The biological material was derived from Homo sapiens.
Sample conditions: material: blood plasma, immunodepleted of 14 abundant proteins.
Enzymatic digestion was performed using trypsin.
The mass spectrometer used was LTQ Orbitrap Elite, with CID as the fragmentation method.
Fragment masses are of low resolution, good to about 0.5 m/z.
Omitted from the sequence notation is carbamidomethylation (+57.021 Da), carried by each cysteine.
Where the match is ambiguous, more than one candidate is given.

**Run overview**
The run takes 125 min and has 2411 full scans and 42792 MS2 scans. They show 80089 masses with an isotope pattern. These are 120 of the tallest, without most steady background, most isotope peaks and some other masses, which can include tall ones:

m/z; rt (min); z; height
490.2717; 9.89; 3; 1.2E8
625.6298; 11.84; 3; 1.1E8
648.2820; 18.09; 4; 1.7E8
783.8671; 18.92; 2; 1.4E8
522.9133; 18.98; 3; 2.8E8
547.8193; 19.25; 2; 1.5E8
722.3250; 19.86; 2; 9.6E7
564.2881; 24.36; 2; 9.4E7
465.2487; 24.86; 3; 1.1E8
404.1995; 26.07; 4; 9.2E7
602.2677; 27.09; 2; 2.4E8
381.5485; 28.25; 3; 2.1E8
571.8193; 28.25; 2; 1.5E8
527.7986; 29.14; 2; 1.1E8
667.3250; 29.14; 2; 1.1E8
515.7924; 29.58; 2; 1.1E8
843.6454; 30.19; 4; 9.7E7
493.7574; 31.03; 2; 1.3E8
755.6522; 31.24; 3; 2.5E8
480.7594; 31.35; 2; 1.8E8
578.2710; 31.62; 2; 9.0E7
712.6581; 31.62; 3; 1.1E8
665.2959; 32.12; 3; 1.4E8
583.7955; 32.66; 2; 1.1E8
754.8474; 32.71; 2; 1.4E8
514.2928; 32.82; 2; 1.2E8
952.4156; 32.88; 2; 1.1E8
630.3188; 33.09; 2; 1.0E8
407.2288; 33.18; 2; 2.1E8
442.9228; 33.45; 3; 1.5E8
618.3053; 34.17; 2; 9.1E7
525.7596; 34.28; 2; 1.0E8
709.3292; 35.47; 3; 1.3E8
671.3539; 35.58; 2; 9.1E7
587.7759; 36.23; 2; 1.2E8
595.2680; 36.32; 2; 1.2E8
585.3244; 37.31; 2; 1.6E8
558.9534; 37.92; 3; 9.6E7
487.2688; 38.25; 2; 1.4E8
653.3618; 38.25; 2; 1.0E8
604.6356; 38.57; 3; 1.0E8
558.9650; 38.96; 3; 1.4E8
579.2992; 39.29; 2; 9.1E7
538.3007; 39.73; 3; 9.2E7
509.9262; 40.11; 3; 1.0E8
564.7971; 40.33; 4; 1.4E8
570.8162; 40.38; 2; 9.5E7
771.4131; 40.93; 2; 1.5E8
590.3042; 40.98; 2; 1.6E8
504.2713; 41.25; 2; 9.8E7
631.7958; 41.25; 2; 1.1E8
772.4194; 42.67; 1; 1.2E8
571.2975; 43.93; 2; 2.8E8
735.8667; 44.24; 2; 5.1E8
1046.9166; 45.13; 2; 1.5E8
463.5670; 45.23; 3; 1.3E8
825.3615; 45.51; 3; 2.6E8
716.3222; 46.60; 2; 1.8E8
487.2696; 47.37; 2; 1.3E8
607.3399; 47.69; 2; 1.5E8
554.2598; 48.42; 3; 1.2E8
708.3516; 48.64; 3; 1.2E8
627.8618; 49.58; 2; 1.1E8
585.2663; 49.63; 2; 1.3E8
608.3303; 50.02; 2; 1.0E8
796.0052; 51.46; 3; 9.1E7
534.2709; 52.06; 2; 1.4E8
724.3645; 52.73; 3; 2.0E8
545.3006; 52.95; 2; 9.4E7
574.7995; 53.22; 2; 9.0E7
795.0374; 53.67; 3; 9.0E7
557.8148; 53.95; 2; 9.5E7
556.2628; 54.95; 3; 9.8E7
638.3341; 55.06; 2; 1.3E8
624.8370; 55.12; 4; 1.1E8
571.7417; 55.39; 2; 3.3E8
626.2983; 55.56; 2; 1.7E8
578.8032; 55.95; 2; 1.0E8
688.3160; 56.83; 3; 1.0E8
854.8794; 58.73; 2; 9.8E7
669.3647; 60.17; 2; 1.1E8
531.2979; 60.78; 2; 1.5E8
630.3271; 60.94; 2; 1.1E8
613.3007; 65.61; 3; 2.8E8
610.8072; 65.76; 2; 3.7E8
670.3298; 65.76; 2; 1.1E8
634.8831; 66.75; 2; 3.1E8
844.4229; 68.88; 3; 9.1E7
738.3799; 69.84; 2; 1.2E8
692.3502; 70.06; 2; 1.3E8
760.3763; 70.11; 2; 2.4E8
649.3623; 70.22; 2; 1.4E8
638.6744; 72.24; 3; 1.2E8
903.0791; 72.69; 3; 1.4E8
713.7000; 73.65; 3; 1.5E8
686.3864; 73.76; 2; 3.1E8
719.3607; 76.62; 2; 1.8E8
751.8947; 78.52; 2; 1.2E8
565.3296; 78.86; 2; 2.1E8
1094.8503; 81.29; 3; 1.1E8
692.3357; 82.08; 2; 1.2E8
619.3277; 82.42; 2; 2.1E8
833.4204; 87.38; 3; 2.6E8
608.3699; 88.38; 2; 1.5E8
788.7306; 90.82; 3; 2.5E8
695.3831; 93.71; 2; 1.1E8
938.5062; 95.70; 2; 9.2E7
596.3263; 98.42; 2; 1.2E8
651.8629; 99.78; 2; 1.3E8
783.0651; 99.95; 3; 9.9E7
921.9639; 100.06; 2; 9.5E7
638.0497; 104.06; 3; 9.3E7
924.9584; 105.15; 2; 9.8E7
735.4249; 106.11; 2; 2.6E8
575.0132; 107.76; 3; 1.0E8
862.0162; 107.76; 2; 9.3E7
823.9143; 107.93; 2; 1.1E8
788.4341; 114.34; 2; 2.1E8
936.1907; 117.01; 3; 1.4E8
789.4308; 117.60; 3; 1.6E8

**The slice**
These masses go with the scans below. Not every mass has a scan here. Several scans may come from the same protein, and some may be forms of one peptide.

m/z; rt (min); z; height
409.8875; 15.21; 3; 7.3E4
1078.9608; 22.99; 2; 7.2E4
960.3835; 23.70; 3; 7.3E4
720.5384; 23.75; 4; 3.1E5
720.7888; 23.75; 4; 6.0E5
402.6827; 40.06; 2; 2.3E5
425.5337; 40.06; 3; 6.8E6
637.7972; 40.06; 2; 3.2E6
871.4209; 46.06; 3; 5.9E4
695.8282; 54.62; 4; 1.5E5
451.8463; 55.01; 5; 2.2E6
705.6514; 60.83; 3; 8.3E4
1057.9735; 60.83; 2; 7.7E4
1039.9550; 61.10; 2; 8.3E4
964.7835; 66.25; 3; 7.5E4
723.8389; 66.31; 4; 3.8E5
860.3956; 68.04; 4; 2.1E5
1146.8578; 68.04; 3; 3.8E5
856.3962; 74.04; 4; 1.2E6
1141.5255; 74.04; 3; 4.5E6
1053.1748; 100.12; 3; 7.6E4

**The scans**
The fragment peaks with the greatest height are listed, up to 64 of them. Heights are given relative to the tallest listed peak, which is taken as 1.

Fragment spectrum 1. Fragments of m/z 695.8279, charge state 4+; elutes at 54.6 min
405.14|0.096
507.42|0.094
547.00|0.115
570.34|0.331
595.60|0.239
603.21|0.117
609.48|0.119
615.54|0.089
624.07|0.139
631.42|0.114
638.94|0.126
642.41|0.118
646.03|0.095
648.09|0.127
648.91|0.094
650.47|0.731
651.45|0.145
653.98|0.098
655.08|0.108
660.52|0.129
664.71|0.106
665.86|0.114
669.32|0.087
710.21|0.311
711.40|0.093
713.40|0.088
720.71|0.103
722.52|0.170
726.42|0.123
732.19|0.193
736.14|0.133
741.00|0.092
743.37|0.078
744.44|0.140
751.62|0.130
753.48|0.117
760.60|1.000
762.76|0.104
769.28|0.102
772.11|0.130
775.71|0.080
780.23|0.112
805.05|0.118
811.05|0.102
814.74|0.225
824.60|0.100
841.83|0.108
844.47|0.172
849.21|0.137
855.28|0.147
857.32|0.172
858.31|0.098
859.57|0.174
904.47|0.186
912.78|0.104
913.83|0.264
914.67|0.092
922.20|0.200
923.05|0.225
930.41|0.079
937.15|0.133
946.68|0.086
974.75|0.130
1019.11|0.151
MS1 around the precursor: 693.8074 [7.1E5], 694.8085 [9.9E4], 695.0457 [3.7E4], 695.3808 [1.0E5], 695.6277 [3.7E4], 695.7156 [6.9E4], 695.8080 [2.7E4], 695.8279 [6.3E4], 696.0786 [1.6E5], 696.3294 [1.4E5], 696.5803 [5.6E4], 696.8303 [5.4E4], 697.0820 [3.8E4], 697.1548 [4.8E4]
Proposed sequence: WSGQTAICDNGAGYCSNPGIPIGTRK
Certainty: 0.90
Fragment annotation: 570.34 -> y11²⁺, 631.42 -> b6, 650.47 -> y12²⁺, 726.42 -> b7-H2O, 732.19 -> y13²⁺, 744.44 -> b7, 760.60 -> y14²⁺, 824.60 -> y16²⁺ or y8-NH3, 904.47 -> b8, 922.20 -> b17²⁺, 1019.11 -> y19²⁺

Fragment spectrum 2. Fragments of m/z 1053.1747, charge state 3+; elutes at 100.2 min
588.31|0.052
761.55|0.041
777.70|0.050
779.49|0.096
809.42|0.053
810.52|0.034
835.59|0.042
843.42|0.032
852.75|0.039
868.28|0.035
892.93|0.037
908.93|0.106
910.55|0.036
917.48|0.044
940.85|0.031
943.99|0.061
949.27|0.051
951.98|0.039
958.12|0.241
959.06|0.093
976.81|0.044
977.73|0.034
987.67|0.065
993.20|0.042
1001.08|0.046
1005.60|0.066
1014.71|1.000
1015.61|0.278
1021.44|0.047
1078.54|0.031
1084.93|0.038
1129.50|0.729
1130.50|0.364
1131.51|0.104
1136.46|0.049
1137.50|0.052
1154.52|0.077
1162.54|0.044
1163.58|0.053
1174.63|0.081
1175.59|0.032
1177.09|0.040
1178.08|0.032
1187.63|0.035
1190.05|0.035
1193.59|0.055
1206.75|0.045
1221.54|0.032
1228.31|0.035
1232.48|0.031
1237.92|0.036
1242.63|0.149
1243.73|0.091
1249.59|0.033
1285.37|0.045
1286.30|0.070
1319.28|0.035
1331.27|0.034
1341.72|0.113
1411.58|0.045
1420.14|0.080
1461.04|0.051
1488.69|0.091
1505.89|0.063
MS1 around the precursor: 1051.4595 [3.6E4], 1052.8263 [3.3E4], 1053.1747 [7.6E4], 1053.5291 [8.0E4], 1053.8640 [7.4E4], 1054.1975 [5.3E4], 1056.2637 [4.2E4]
Proposed sequence: GIVENM[+15.9949]GINANNMSDFIM[+15.9949]KVDALMSSVPK
Certainty: 0.50
Also possible: GIVENM[+15.9949]GINANNM[+15.9949]SDFIMKVDALMSSVPK - 0.25; other - 0.25
The fragments leave the site open.
Fragment annotation (best match): 761.55 -> y7, 958.12 -> y17²⁺, 1014.71 -> y18²⁺, 1129.50 -> b11, 1130.50 -> b11 iso1, 1163.58 -> b21²⁺, 1174.63 -> y11, 1175.59 -> y11 iso1, 1249.59 -> y23²⁺

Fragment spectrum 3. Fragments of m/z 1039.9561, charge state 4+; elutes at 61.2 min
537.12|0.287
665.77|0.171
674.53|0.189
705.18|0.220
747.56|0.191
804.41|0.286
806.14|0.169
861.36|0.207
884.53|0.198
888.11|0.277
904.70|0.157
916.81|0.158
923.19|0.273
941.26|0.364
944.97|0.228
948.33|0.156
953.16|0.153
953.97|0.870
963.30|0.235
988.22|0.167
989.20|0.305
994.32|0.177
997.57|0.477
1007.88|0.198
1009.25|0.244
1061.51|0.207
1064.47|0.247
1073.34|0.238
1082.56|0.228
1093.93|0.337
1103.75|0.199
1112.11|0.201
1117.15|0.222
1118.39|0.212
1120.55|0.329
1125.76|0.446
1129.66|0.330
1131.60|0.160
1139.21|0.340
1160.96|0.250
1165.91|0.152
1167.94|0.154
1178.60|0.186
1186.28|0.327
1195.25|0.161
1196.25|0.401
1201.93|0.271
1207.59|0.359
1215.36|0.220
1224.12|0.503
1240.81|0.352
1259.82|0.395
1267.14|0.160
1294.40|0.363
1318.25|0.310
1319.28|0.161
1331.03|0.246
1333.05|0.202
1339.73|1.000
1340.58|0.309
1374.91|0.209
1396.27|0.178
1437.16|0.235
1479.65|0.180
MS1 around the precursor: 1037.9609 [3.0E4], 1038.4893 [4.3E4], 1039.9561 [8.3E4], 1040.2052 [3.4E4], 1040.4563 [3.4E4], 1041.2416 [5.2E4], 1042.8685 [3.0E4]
Proposed sequence: QLYDHMIDDSM[+15.9949]ICAGNLQKPGQDTCQGDSGGPLTCEK picked at isotope +1
Certainty: 0.90
Fragment annotation: 537.12 -> y4, 747.56 -> y6, 804.41 -> y7, 861.36 -> y8, 941.26 -> b16²⁺, 948.33 -> y9, 953.97 -> y18²⁺, 997.57 -> b17²⁺, 1061.51 -> b18²⁺, 1120.55 -> y11, 1125.76 -> b19²⁺, 1131.60 -> b9, 1207.59 -> b33³⁺, 1224.12 -> y23²⁺, 1259.82 -> y24²⁺, 1294.40 -> b35³⁺, 1339.73 -> y25²⁺, 1374.91 -> b24²⁺, 1396.27 -> y26²⁺

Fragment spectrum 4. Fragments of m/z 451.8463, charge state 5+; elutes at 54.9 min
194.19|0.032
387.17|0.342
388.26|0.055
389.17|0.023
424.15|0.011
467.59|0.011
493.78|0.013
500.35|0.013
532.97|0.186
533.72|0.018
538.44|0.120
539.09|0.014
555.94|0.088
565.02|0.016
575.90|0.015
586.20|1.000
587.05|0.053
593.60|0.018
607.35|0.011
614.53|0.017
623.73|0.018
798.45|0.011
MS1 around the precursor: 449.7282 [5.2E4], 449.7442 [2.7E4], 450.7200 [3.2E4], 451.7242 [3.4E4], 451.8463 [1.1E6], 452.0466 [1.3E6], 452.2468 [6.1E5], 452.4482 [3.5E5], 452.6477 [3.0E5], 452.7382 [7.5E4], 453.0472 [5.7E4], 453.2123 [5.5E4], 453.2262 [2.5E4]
Proposed sequence: [+27.9949]-TEQITKNIQELLRAAQENK
Certainty: 0.40
Also possible: other - 0.60
Fragment annotation: 194.19 -> b3²⁺, 387.17 -> b3, 388.26 -> b3 iso1, 532.97 -> b13³⁺, 586.20 -> y10²⁺ or y15³⁺

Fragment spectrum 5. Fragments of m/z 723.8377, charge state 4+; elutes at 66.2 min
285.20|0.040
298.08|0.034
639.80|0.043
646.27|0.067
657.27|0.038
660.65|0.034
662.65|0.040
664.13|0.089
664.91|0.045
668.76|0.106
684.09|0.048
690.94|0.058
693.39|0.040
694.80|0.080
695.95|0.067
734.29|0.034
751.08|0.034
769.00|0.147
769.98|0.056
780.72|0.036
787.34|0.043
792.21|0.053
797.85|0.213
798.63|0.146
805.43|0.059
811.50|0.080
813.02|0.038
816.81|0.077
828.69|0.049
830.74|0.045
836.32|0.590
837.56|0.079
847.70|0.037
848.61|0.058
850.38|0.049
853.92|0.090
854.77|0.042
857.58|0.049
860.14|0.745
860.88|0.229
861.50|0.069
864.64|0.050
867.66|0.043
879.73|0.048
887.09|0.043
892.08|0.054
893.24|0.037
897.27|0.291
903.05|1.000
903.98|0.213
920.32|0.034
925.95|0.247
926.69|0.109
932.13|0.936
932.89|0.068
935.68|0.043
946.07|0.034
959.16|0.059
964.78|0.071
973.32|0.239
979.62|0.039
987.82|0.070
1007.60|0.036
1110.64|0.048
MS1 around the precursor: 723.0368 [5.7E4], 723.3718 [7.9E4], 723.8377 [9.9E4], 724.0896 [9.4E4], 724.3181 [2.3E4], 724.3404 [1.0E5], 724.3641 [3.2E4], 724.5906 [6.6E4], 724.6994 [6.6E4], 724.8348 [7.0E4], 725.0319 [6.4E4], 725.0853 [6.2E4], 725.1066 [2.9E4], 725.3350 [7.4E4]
Proposed sequence: VSEADSSNADWVTKQLNEINYEDHK
Certainty: 0.98
Fragment annotation: 769.00 -> y19³⁺, 787.34 -> y6-H2O, 797.85 -> y20³⁺, 805.43 -> y6, 836.32 -> y21³⁺, 853.92 -> y22-H2O³⁺, 860.14 -> y22³⁺, 861.50 -> b9, 903.05 -> y23³⁺, 925.95 -> y24-H2O³⁺, 932.13 -> y24³⁺

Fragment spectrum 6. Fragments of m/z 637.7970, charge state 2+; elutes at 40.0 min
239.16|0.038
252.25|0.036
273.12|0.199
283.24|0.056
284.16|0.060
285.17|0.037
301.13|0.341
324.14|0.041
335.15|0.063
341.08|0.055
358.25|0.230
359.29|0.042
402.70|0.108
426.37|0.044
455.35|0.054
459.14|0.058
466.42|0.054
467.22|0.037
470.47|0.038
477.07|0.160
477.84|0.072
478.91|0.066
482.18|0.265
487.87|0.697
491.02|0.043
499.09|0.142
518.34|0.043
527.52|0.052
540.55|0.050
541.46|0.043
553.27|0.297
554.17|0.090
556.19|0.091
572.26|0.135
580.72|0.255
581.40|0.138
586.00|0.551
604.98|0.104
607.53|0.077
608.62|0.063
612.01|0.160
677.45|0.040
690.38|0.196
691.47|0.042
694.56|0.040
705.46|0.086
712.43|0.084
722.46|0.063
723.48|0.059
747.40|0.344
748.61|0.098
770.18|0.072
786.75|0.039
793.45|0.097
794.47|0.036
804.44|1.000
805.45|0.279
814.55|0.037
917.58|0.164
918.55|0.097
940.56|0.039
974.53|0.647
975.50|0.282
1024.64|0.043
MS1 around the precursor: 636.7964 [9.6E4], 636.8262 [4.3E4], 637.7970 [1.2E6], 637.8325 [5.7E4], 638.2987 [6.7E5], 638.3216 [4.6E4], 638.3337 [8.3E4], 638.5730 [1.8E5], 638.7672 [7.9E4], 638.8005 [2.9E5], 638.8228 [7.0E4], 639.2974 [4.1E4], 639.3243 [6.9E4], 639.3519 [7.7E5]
Proposed sequence: NWGLGGHAFCR
Certainty: 0.99
Fragment annotation: 273.12 -> a2, 283.24 -> b2-H2O, 284.16 -> b2-NH3, 301.13 -> b2, 335.15 -> y2, 358.25 -> b3, 359.29 -> b3 iso1, 402.70 -> y7²⁺, 482.18 -> y3, 487.87 -> y9²⁺, 553.27 -> y4, 554.17 -> y4 iso1, 690.38 -> y5, 691.47 -> y5 iso1, 705.46 -> b7-NH3, 722.46 -> b7, 747.40 -> y6, 793.45 -> b8, 794.47 -> b8 iso1, 804.44 -> y7, 805.45 -> y7 iso1, 917.58 -> y8, 918.55 -> y8 iso1, 940.56 -> b9, 974.53 -> y9, 975.50 -> y9 iso1

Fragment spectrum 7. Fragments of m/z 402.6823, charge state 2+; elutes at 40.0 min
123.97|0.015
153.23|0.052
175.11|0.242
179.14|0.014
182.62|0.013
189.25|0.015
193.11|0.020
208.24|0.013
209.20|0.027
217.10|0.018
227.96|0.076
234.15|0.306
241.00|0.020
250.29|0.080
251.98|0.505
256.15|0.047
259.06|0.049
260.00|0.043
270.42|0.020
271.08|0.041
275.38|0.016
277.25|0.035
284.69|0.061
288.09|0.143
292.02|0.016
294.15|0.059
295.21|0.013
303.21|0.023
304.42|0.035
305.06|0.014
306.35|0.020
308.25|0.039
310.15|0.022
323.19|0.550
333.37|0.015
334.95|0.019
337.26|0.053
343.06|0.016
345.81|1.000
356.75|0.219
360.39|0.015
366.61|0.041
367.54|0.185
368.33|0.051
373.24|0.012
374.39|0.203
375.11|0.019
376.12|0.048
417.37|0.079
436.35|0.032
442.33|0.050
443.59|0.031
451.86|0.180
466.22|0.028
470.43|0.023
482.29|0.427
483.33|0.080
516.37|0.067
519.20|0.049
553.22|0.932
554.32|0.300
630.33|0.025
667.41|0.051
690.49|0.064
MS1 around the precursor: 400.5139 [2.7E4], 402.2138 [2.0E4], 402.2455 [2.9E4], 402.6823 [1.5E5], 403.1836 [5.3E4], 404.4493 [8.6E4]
Relative to scan 6, this peptide measures about 470.23 Da lighter. The two peak together, so the shorter may have broken off the longer in the ion source. The peaks in common include that scan's y3 and y4. Shifted by that mass: scan 6's b7 to 251.98 (b3 here), b8 to 323.19 (b4 here), b9 to 470.43 (b5 here).
Proposed sequence: GGHAFCR
Certainty: 0.99
Fragment annotation: 175.11 -> y1, 234.15 -> b3-H2O, 251.98 -> b3, 323.19 -> b4, 345.81 -> y5²⁺, 374.39 -> y6²⁺, 470.43 -> b5, 482.29 -> y3, 483.33 -> y3 iso1, 553.22 -> y4, 554.32 -> y4 iso1, 630.33 -> b6

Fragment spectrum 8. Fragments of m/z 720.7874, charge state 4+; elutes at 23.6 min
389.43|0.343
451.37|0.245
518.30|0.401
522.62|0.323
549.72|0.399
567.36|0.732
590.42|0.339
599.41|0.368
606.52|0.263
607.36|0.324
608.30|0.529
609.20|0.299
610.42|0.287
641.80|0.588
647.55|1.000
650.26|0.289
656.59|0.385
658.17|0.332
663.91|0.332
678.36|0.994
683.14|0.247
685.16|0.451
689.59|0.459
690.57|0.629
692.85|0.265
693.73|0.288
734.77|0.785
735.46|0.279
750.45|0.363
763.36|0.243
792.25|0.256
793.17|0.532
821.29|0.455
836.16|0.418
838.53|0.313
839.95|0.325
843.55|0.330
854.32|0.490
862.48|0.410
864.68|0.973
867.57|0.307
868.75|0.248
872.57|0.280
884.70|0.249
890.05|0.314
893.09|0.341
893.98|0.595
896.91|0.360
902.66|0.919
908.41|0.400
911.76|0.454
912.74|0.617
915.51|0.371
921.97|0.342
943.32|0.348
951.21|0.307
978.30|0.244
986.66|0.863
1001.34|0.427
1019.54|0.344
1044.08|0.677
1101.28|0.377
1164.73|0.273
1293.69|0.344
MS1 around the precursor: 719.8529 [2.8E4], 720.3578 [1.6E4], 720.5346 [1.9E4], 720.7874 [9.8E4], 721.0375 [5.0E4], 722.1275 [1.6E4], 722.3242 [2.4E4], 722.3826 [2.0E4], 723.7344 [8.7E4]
Proposed sequence: RHLVCNGDQDCLDGSDEDDCEDVR picked at isotope +1
Certainty: 0.85
Also possible: other - 0.15
Fragment annotation: 389.43 -> y3, 518.30 -> y4, 678.36 -> y5, 734.77 -> b12²⁺ or b19³⁺, 792.25 -> b13²⁺, 793.17 -> y6, 821.29 -> b14²⁺, 864.68 -> b15²⁺, 908.41 -> y7, 921.97 -> b16²⁺, 986.66 -> b17²⁺, 1044.08 -> b18²⁺, 1293.69 -> y22²⁺

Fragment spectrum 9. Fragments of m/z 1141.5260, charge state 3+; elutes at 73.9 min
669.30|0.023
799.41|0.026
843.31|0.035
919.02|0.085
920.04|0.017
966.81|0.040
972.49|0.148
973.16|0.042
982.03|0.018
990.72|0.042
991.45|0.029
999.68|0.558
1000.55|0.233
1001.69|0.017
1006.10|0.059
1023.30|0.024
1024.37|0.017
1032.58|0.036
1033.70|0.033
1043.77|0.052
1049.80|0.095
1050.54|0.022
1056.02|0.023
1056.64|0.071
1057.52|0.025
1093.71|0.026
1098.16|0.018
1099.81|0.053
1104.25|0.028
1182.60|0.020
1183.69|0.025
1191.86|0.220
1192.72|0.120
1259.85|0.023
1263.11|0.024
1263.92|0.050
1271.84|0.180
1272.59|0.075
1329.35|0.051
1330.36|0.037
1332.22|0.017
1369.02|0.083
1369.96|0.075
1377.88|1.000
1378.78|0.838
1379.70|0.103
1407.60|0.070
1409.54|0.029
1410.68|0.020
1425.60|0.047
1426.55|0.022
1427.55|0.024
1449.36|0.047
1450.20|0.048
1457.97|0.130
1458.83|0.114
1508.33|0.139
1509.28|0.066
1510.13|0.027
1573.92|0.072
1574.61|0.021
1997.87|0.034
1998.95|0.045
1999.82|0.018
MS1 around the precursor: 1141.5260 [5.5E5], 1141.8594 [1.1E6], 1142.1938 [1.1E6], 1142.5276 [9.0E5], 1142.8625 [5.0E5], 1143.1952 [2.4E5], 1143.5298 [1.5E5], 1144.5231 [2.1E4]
Proposed sequence: IYMTCPDCPSSIPTDSSNHQVLEAATESLAK
Certainty: 0.99
Fragment annotation: 669.30 -> b5, 799.41 -> y15²⁺, 919.02 -> y26³⁺, 972.49 -> y27³⁺, 999.68 -> y19²⁺, 1023.30 -> b8-H2O, 1024.37 -> b8-H2O iso1, 1032.58 -> y10, 1049.80 -> y29³⁺, 1056.02 -> y20²⁺, 1099.81 -> y21²⁺, 1182.60 -> y23-H2O²⁺, 1191.86 -> y23²⁺, 1259.85 -> y12, 1271.84 -> y24²⁺, 1329.35 -> y25²⁺, 1369.02 -> y26-H2O²⁺ or y26-NH3²⁺, 1377.88 -> y26²⁺, 1407.60 -> b12-H2O, 1425.60 -> b12, 1426.55 -> b12 iso1, 1457.97 -> y27²⁺, 1508.33 -> y28²⁺, 1573.92 -> y29²⁺, 1997.87 -> y19, 1998.95 -> y19 iso1

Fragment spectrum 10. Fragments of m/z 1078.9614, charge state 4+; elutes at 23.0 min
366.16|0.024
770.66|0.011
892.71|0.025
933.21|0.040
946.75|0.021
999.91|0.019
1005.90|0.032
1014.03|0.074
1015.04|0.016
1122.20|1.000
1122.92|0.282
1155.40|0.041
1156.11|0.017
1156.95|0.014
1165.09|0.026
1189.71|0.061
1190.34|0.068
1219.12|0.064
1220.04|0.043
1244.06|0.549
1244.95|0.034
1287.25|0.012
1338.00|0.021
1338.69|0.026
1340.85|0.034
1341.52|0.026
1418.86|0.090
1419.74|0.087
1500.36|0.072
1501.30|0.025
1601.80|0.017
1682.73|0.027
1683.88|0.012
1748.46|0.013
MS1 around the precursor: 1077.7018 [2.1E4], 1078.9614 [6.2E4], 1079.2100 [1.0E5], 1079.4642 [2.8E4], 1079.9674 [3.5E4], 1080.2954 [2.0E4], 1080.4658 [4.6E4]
Proposed sequence: unassigned

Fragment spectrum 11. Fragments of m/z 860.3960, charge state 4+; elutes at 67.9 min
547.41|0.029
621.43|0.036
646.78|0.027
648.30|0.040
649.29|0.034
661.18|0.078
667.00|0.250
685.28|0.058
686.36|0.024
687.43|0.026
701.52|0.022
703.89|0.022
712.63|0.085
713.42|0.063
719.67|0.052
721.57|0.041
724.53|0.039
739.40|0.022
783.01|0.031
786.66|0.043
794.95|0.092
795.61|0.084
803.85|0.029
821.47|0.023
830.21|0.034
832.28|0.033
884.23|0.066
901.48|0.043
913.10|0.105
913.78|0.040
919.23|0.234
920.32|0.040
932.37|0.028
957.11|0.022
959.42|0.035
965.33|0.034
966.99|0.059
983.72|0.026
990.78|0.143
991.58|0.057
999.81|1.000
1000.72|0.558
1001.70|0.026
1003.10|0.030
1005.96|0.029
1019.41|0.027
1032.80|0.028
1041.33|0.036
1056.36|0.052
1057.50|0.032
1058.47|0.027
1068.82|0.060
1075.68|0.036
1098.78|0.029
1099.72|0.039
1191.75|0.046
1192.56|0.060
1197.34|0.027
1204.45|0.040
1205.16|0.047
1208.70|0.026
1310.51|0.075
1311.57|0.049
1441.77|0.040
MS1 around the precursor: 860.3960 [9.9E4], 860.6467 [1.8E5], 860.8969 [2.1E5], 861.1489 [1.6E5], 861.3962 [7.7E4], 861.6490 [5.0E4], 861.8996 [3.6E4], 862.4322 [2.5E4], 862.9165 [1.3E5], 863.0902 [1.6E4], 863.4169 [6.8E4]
Against scan 9, the neutral mass is about 16.00 Da heavier. Recurring here: that scan's y19²⁺, y21²⁺ and y23²⁺. Moved by the same mass: scan 9's b5 to 685.28.
Proposed sequence: IYM[+15.9949]TCPDCPSSIPTDSSNHQVLEAATESLAK
Certainty: 0.90
Fragment annotation: 547.41 -> y5, 648.30 -> y6, 667.00 -> y19³⁺, 685.28 -> b5, 686.36 -> b5 iso1, 794.95 -> y23³⁺, 901.48 -> y9-H2O, 919.23 -> y9 or y26³⁺, 990.78 -> y19-H2O²⁺, 999.81 -> y19²⁺, 1099.72 -> y21²⁺, 1191.75 -> y23²⁺, 1310.51 -> b11-H2O, 1311.57 -> b11-H2O iso1

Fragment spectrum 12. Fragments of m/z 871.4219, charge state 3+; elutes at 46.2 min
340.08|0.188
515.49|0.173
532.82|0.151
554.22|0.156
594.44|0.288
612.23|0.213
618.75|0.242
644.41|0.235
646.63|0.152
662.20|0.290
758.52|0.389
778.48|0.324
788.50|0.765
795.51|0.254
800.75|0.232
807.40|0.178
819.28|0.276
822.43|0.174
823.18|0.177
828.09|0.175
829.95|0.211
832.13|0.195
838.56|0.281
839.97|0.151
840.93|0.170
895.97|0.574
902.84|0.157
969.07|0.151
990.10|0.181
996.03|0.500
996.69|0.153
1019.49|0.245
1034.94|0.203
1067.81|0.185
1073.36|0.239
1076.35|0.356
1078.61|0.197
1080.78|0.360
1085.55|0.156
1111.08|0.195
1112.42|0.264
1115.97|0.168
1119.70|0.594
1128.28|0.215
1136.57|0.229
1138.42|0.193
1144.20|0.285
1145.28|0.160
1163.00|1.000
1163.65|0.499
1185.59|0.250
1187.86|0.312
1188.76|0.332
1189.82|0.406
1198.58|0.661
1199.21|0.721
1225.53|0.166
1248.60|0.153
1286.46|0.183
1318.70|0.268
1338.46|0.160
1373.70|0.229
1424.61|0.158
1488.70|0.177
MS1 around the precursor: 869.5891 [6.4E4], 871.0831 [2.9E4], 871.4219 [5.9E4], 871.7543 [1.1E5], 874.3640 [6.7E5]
Proposed sequence: SQASSCSLQSSDSVPVGLCKGSLTR picked at isotope +1
Certainty: 0.98
Fragment annotation: 594.44 -> y11²⁺, 788.50 -> y15²⁺, 832.13 -> y16²⁺, 895.97 -> y17²⁺ or b18²⁺, 996.03 -> y19²⁺, 1019.49 -> b10-NH3, 1076.35 -> y20²⁺, 1112.42 -> b22²⁺, 1119.70 -> y21²⁺, 1163.00 -> y22²⁺, 1187.86 -> y11, 1198.58 -> y23²⁺, 1373.70 -> y13, 1424.61 -> b14, 1488.70 -> y14

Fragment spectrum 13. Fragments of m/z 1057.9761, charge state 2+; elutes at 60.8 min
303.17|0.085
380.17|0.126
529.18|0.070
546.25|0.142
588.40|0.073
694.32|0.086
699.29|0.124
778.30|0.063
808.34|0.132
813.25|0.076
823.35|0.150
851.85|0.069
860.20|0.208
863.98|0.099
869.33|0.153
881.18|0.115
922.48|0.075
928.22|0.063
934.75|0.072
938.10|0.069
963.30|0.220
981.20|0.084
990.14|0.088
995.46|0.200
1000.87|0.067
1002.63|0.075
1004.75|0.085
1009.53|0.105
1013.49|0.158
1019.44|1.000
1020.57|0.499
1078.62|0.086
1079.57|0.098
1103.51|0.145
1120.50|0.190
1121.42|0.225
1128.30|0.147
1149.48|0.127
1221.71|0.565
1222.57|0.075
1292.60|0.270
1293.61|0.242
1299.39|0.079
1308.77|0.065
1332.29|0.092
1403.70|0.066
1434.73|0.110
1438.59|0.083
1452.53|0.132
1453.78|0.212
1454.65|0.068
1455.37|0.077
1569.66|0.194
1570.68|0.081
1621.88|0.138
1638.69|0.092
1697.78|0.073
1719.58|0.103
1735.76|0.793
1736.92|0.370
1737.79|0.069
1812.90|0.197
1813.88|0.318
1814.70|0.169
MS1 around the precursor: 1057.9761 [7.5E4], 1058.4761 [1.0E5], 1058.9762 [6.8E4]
Proposed sequence: PGPQPWCATTPNFDQDQR
Certainty: 0.99
Fragment annotation: 303.17 -> y2, 380.17 -> b4, 529.18 -> y4-NH3, 546.25 -> y4, 808.34 -> y6, 823.35 -> b7, 922.48 -> y7, 981.20 -> y16²⁺, 995.46 -> b9, 1009.53 -> y17²⁺, 1019.44 -> y8, 1020.57 -> y8 iso1, 1103.51 -> y9-NH3, 1120.50 -> y9, 1221.71 -> y10, 1222.57 -> y10 iso1, 1292.60 -> y11, 1293.61 -> y11 iso1, 1452.53 -> y12, 1454.65 -> b13, 1569.66 -> b14, 1570.68 -> b14 iso1, 1638.69 -> y13, 1697.78 -> b15, 1735.76 -> y14, 1736.92 -> y14 iso1, 1812.90 -> b16

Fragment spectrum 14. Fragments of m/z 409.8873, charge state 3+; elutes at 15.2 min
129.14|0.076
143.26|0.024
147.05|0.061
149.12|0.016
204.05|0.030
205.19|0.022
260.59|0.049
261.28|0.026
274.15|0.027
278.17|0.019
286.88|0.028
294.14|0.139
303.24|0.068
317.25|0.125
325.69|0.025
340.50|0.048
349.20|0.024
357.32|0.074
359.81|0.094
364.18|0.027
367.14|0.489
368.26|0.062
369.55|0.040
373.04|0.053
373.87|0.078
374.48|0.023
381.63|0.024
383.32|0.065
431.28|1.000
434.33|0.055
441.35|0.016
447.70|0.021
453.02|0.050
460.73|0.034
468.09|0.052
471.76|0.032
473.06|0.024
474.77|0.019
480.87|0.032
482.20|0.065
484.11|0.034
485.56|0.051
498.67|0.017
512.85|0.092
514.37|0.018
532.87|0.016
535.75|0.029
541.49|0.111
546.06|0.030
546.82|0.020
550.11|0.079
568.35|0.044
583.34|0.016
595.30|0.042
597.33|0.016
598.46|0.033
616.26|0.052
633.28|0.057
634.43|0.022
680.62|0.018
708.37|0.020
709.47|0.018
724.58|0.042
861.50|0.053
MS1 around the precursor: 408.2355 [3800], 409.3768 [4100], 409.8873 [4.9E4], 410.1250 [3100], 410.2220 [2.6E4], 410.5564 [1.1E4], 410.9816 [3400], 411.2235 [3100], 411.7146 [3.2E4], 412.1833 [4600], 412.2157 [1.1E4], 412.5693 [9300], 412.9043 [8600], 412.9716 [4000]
Proposed sequence: HRPELIDYGK
Certainty: 0.99
Fragment annotation: 147.05 -> y1, 204.05 -> y2, 294.14 -> b2, 317.25 -> b5²⁺, 349.20 -> y3-H2O, 367.14 -> y3, 368.26 -> y3 iso1, 373.87 -> b6²⁺, 431.28 -> b7²⁺, 482.20 -> y4, 512.85 -> b8²⁺, 541.49 -> b9²⁺, 595.30 -> y5, 633.28 -> b5, 634.43 -> b5 iso1, 708.37 -> y6, 861.50 -> b7

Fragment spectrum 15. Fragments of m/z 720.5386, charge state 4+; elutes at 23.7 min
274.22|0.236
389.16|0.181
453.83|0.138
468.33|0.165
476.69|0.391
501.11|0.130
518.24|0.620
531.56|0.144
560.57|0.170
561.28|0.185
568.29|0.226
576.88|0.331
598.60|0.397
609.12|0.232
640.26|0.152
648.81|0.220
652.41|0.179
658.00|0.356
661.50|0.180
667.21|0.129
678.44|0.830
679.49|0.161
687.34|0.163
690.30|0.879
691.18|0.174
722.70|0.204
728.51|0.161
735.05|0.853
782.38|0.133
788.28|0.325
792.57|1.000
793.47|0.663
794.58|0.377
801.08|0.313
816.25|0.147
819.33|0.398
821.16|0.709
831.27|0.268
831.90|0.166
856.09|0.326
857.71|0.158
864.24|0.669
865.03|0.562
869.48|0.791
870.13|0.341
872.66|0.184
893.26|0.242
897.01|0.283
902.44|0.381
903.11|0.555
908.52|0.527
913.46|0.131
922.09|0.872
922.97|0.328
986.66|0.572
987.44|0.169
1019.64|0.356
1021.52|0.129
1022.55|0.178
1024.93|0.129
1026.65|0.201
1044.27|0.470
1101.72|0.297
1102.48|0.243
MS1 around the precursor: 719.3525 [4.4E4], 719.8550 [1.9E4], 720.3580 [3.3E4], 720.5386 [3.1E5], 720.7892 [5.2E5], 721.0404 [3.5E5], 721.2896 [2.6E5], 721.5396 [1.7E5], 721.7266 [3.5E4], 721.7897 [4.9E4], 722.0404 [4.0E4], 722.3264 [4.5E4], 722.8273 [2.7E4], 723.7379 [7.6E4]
Proposed sequence: RHLVCNGDQDCLDGSDEDDCEDVR
Certainty: 0.99
Fragment annotation: 274.22 -> y2, 389.16 -> y3, 518.24 -> y4, 576.88 -> b15³⁺ or y9²⁺, 598.60 -> b10²⁺, 678.44 -> y5, 679.49 -> y5 iso1, 735.05 -> b12²⁺ or b19³⁺, 788.28 -> b20³⁺, 792.57 -> b13²⁺, 821.16 -> b14²⁺, 831.27 -> b21³⁺, 908.52 -> y7, 922.09 -> b16²⁺, 986.66 -> b17²⁺, 1044.27 -> b18²⁺, 1101.72 -> b19²⁺

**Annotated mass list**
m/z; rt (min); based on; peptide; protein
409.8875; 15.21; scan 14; HRPELIDYGK; ACTN1
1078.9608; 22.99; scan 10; not assigned; -
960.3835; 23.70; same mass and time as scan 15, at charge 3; RHLVCNGDQDCLDGSDEDDCEDVR; C8A
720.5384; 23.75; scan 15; RHLVCNGDQDCLDGSDEDDCEDVR; C8A
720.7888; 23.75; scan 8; RHLVCNGDQDCLDGSDEDDCEDVR picked at isotope +1; C8A
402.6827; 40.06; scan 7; GGHAFCR; F12
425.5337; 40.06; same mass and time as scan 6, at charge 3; NWGLGGHAFCR; F12
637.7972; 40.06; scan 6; NWGLGGHAFCR; F12
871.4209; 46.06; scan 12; SQASSCSLQSSDSVPVGLCKGSLTR picked at isotope +1; FETUB
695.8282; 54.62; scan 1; WSGQTAICDNGAGYCSNPGIPIGTRK; CFB
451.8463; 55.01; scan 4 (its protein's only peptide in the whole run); [+27.9949]-TEQITKNIQELLRAAQENK (only a guess); GIT2, if the peptide is right (rests on one peptide)
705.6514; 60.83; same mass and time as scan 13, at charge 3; PGPQPWCATTPNFDQDQR; F12
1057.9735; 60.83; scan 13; PGPQPWCATTPNFDQDQR; F12
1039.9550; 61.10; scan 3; QLYDHMIDDSM[+15.9949]ICAGNLQKPGQDTCQGDSGGPLTCEK picked at isotope +1; HABP2
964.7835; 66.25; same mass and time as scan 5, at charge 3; VSEADSSNADWVTKQLNEINYEDHK; CFB
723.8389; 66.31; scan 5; VSEADSSNADWVTKQLNEINYEDHK; CFB
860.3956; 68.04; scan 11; IYM[+15.9949]TCPDCPSSIPTDSSNHQVLEAATESLAK; FETUB
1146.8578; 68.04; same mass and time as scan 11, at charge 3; IYM[+15.9949]TCPDCPSSIPTDSSNHQVLEAATESLAK; FETUB
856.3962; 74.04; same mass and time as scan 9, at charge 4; IYMTCPDCPSSIPTDSSNHQVLEAATESLAK; FETUB
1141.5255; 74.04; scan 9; IYMTCPDCPSSIPTDSSNHQVLEAATESLAK; FETUB
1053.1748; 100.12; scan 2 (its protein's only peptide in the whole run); GIVENM[+15.9949]GINANNMSDFIM[+15.9949]KVDALMSSVPK (only a guess); UGGT2, if the peptide is right (rests on one peptide)

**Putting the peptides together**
- Scans 1 and 5: 2 peptides of Complement factor B (CFB, P00751). These scans cover residues 151-176 and 324-348 of its 764 residues.
- Scans 6, 7 and 13: 3 peptides of Coagulation factor XII (F12, P00748). These scans cover residues 67-84 and 257-267 of its 615 residues.
- Scans 9, 11 and 12: 2 peptides of Fetuin-B (FETUB, Q9UGM5). These scans cover residues 147-177 and 219-243 of its 382 residues.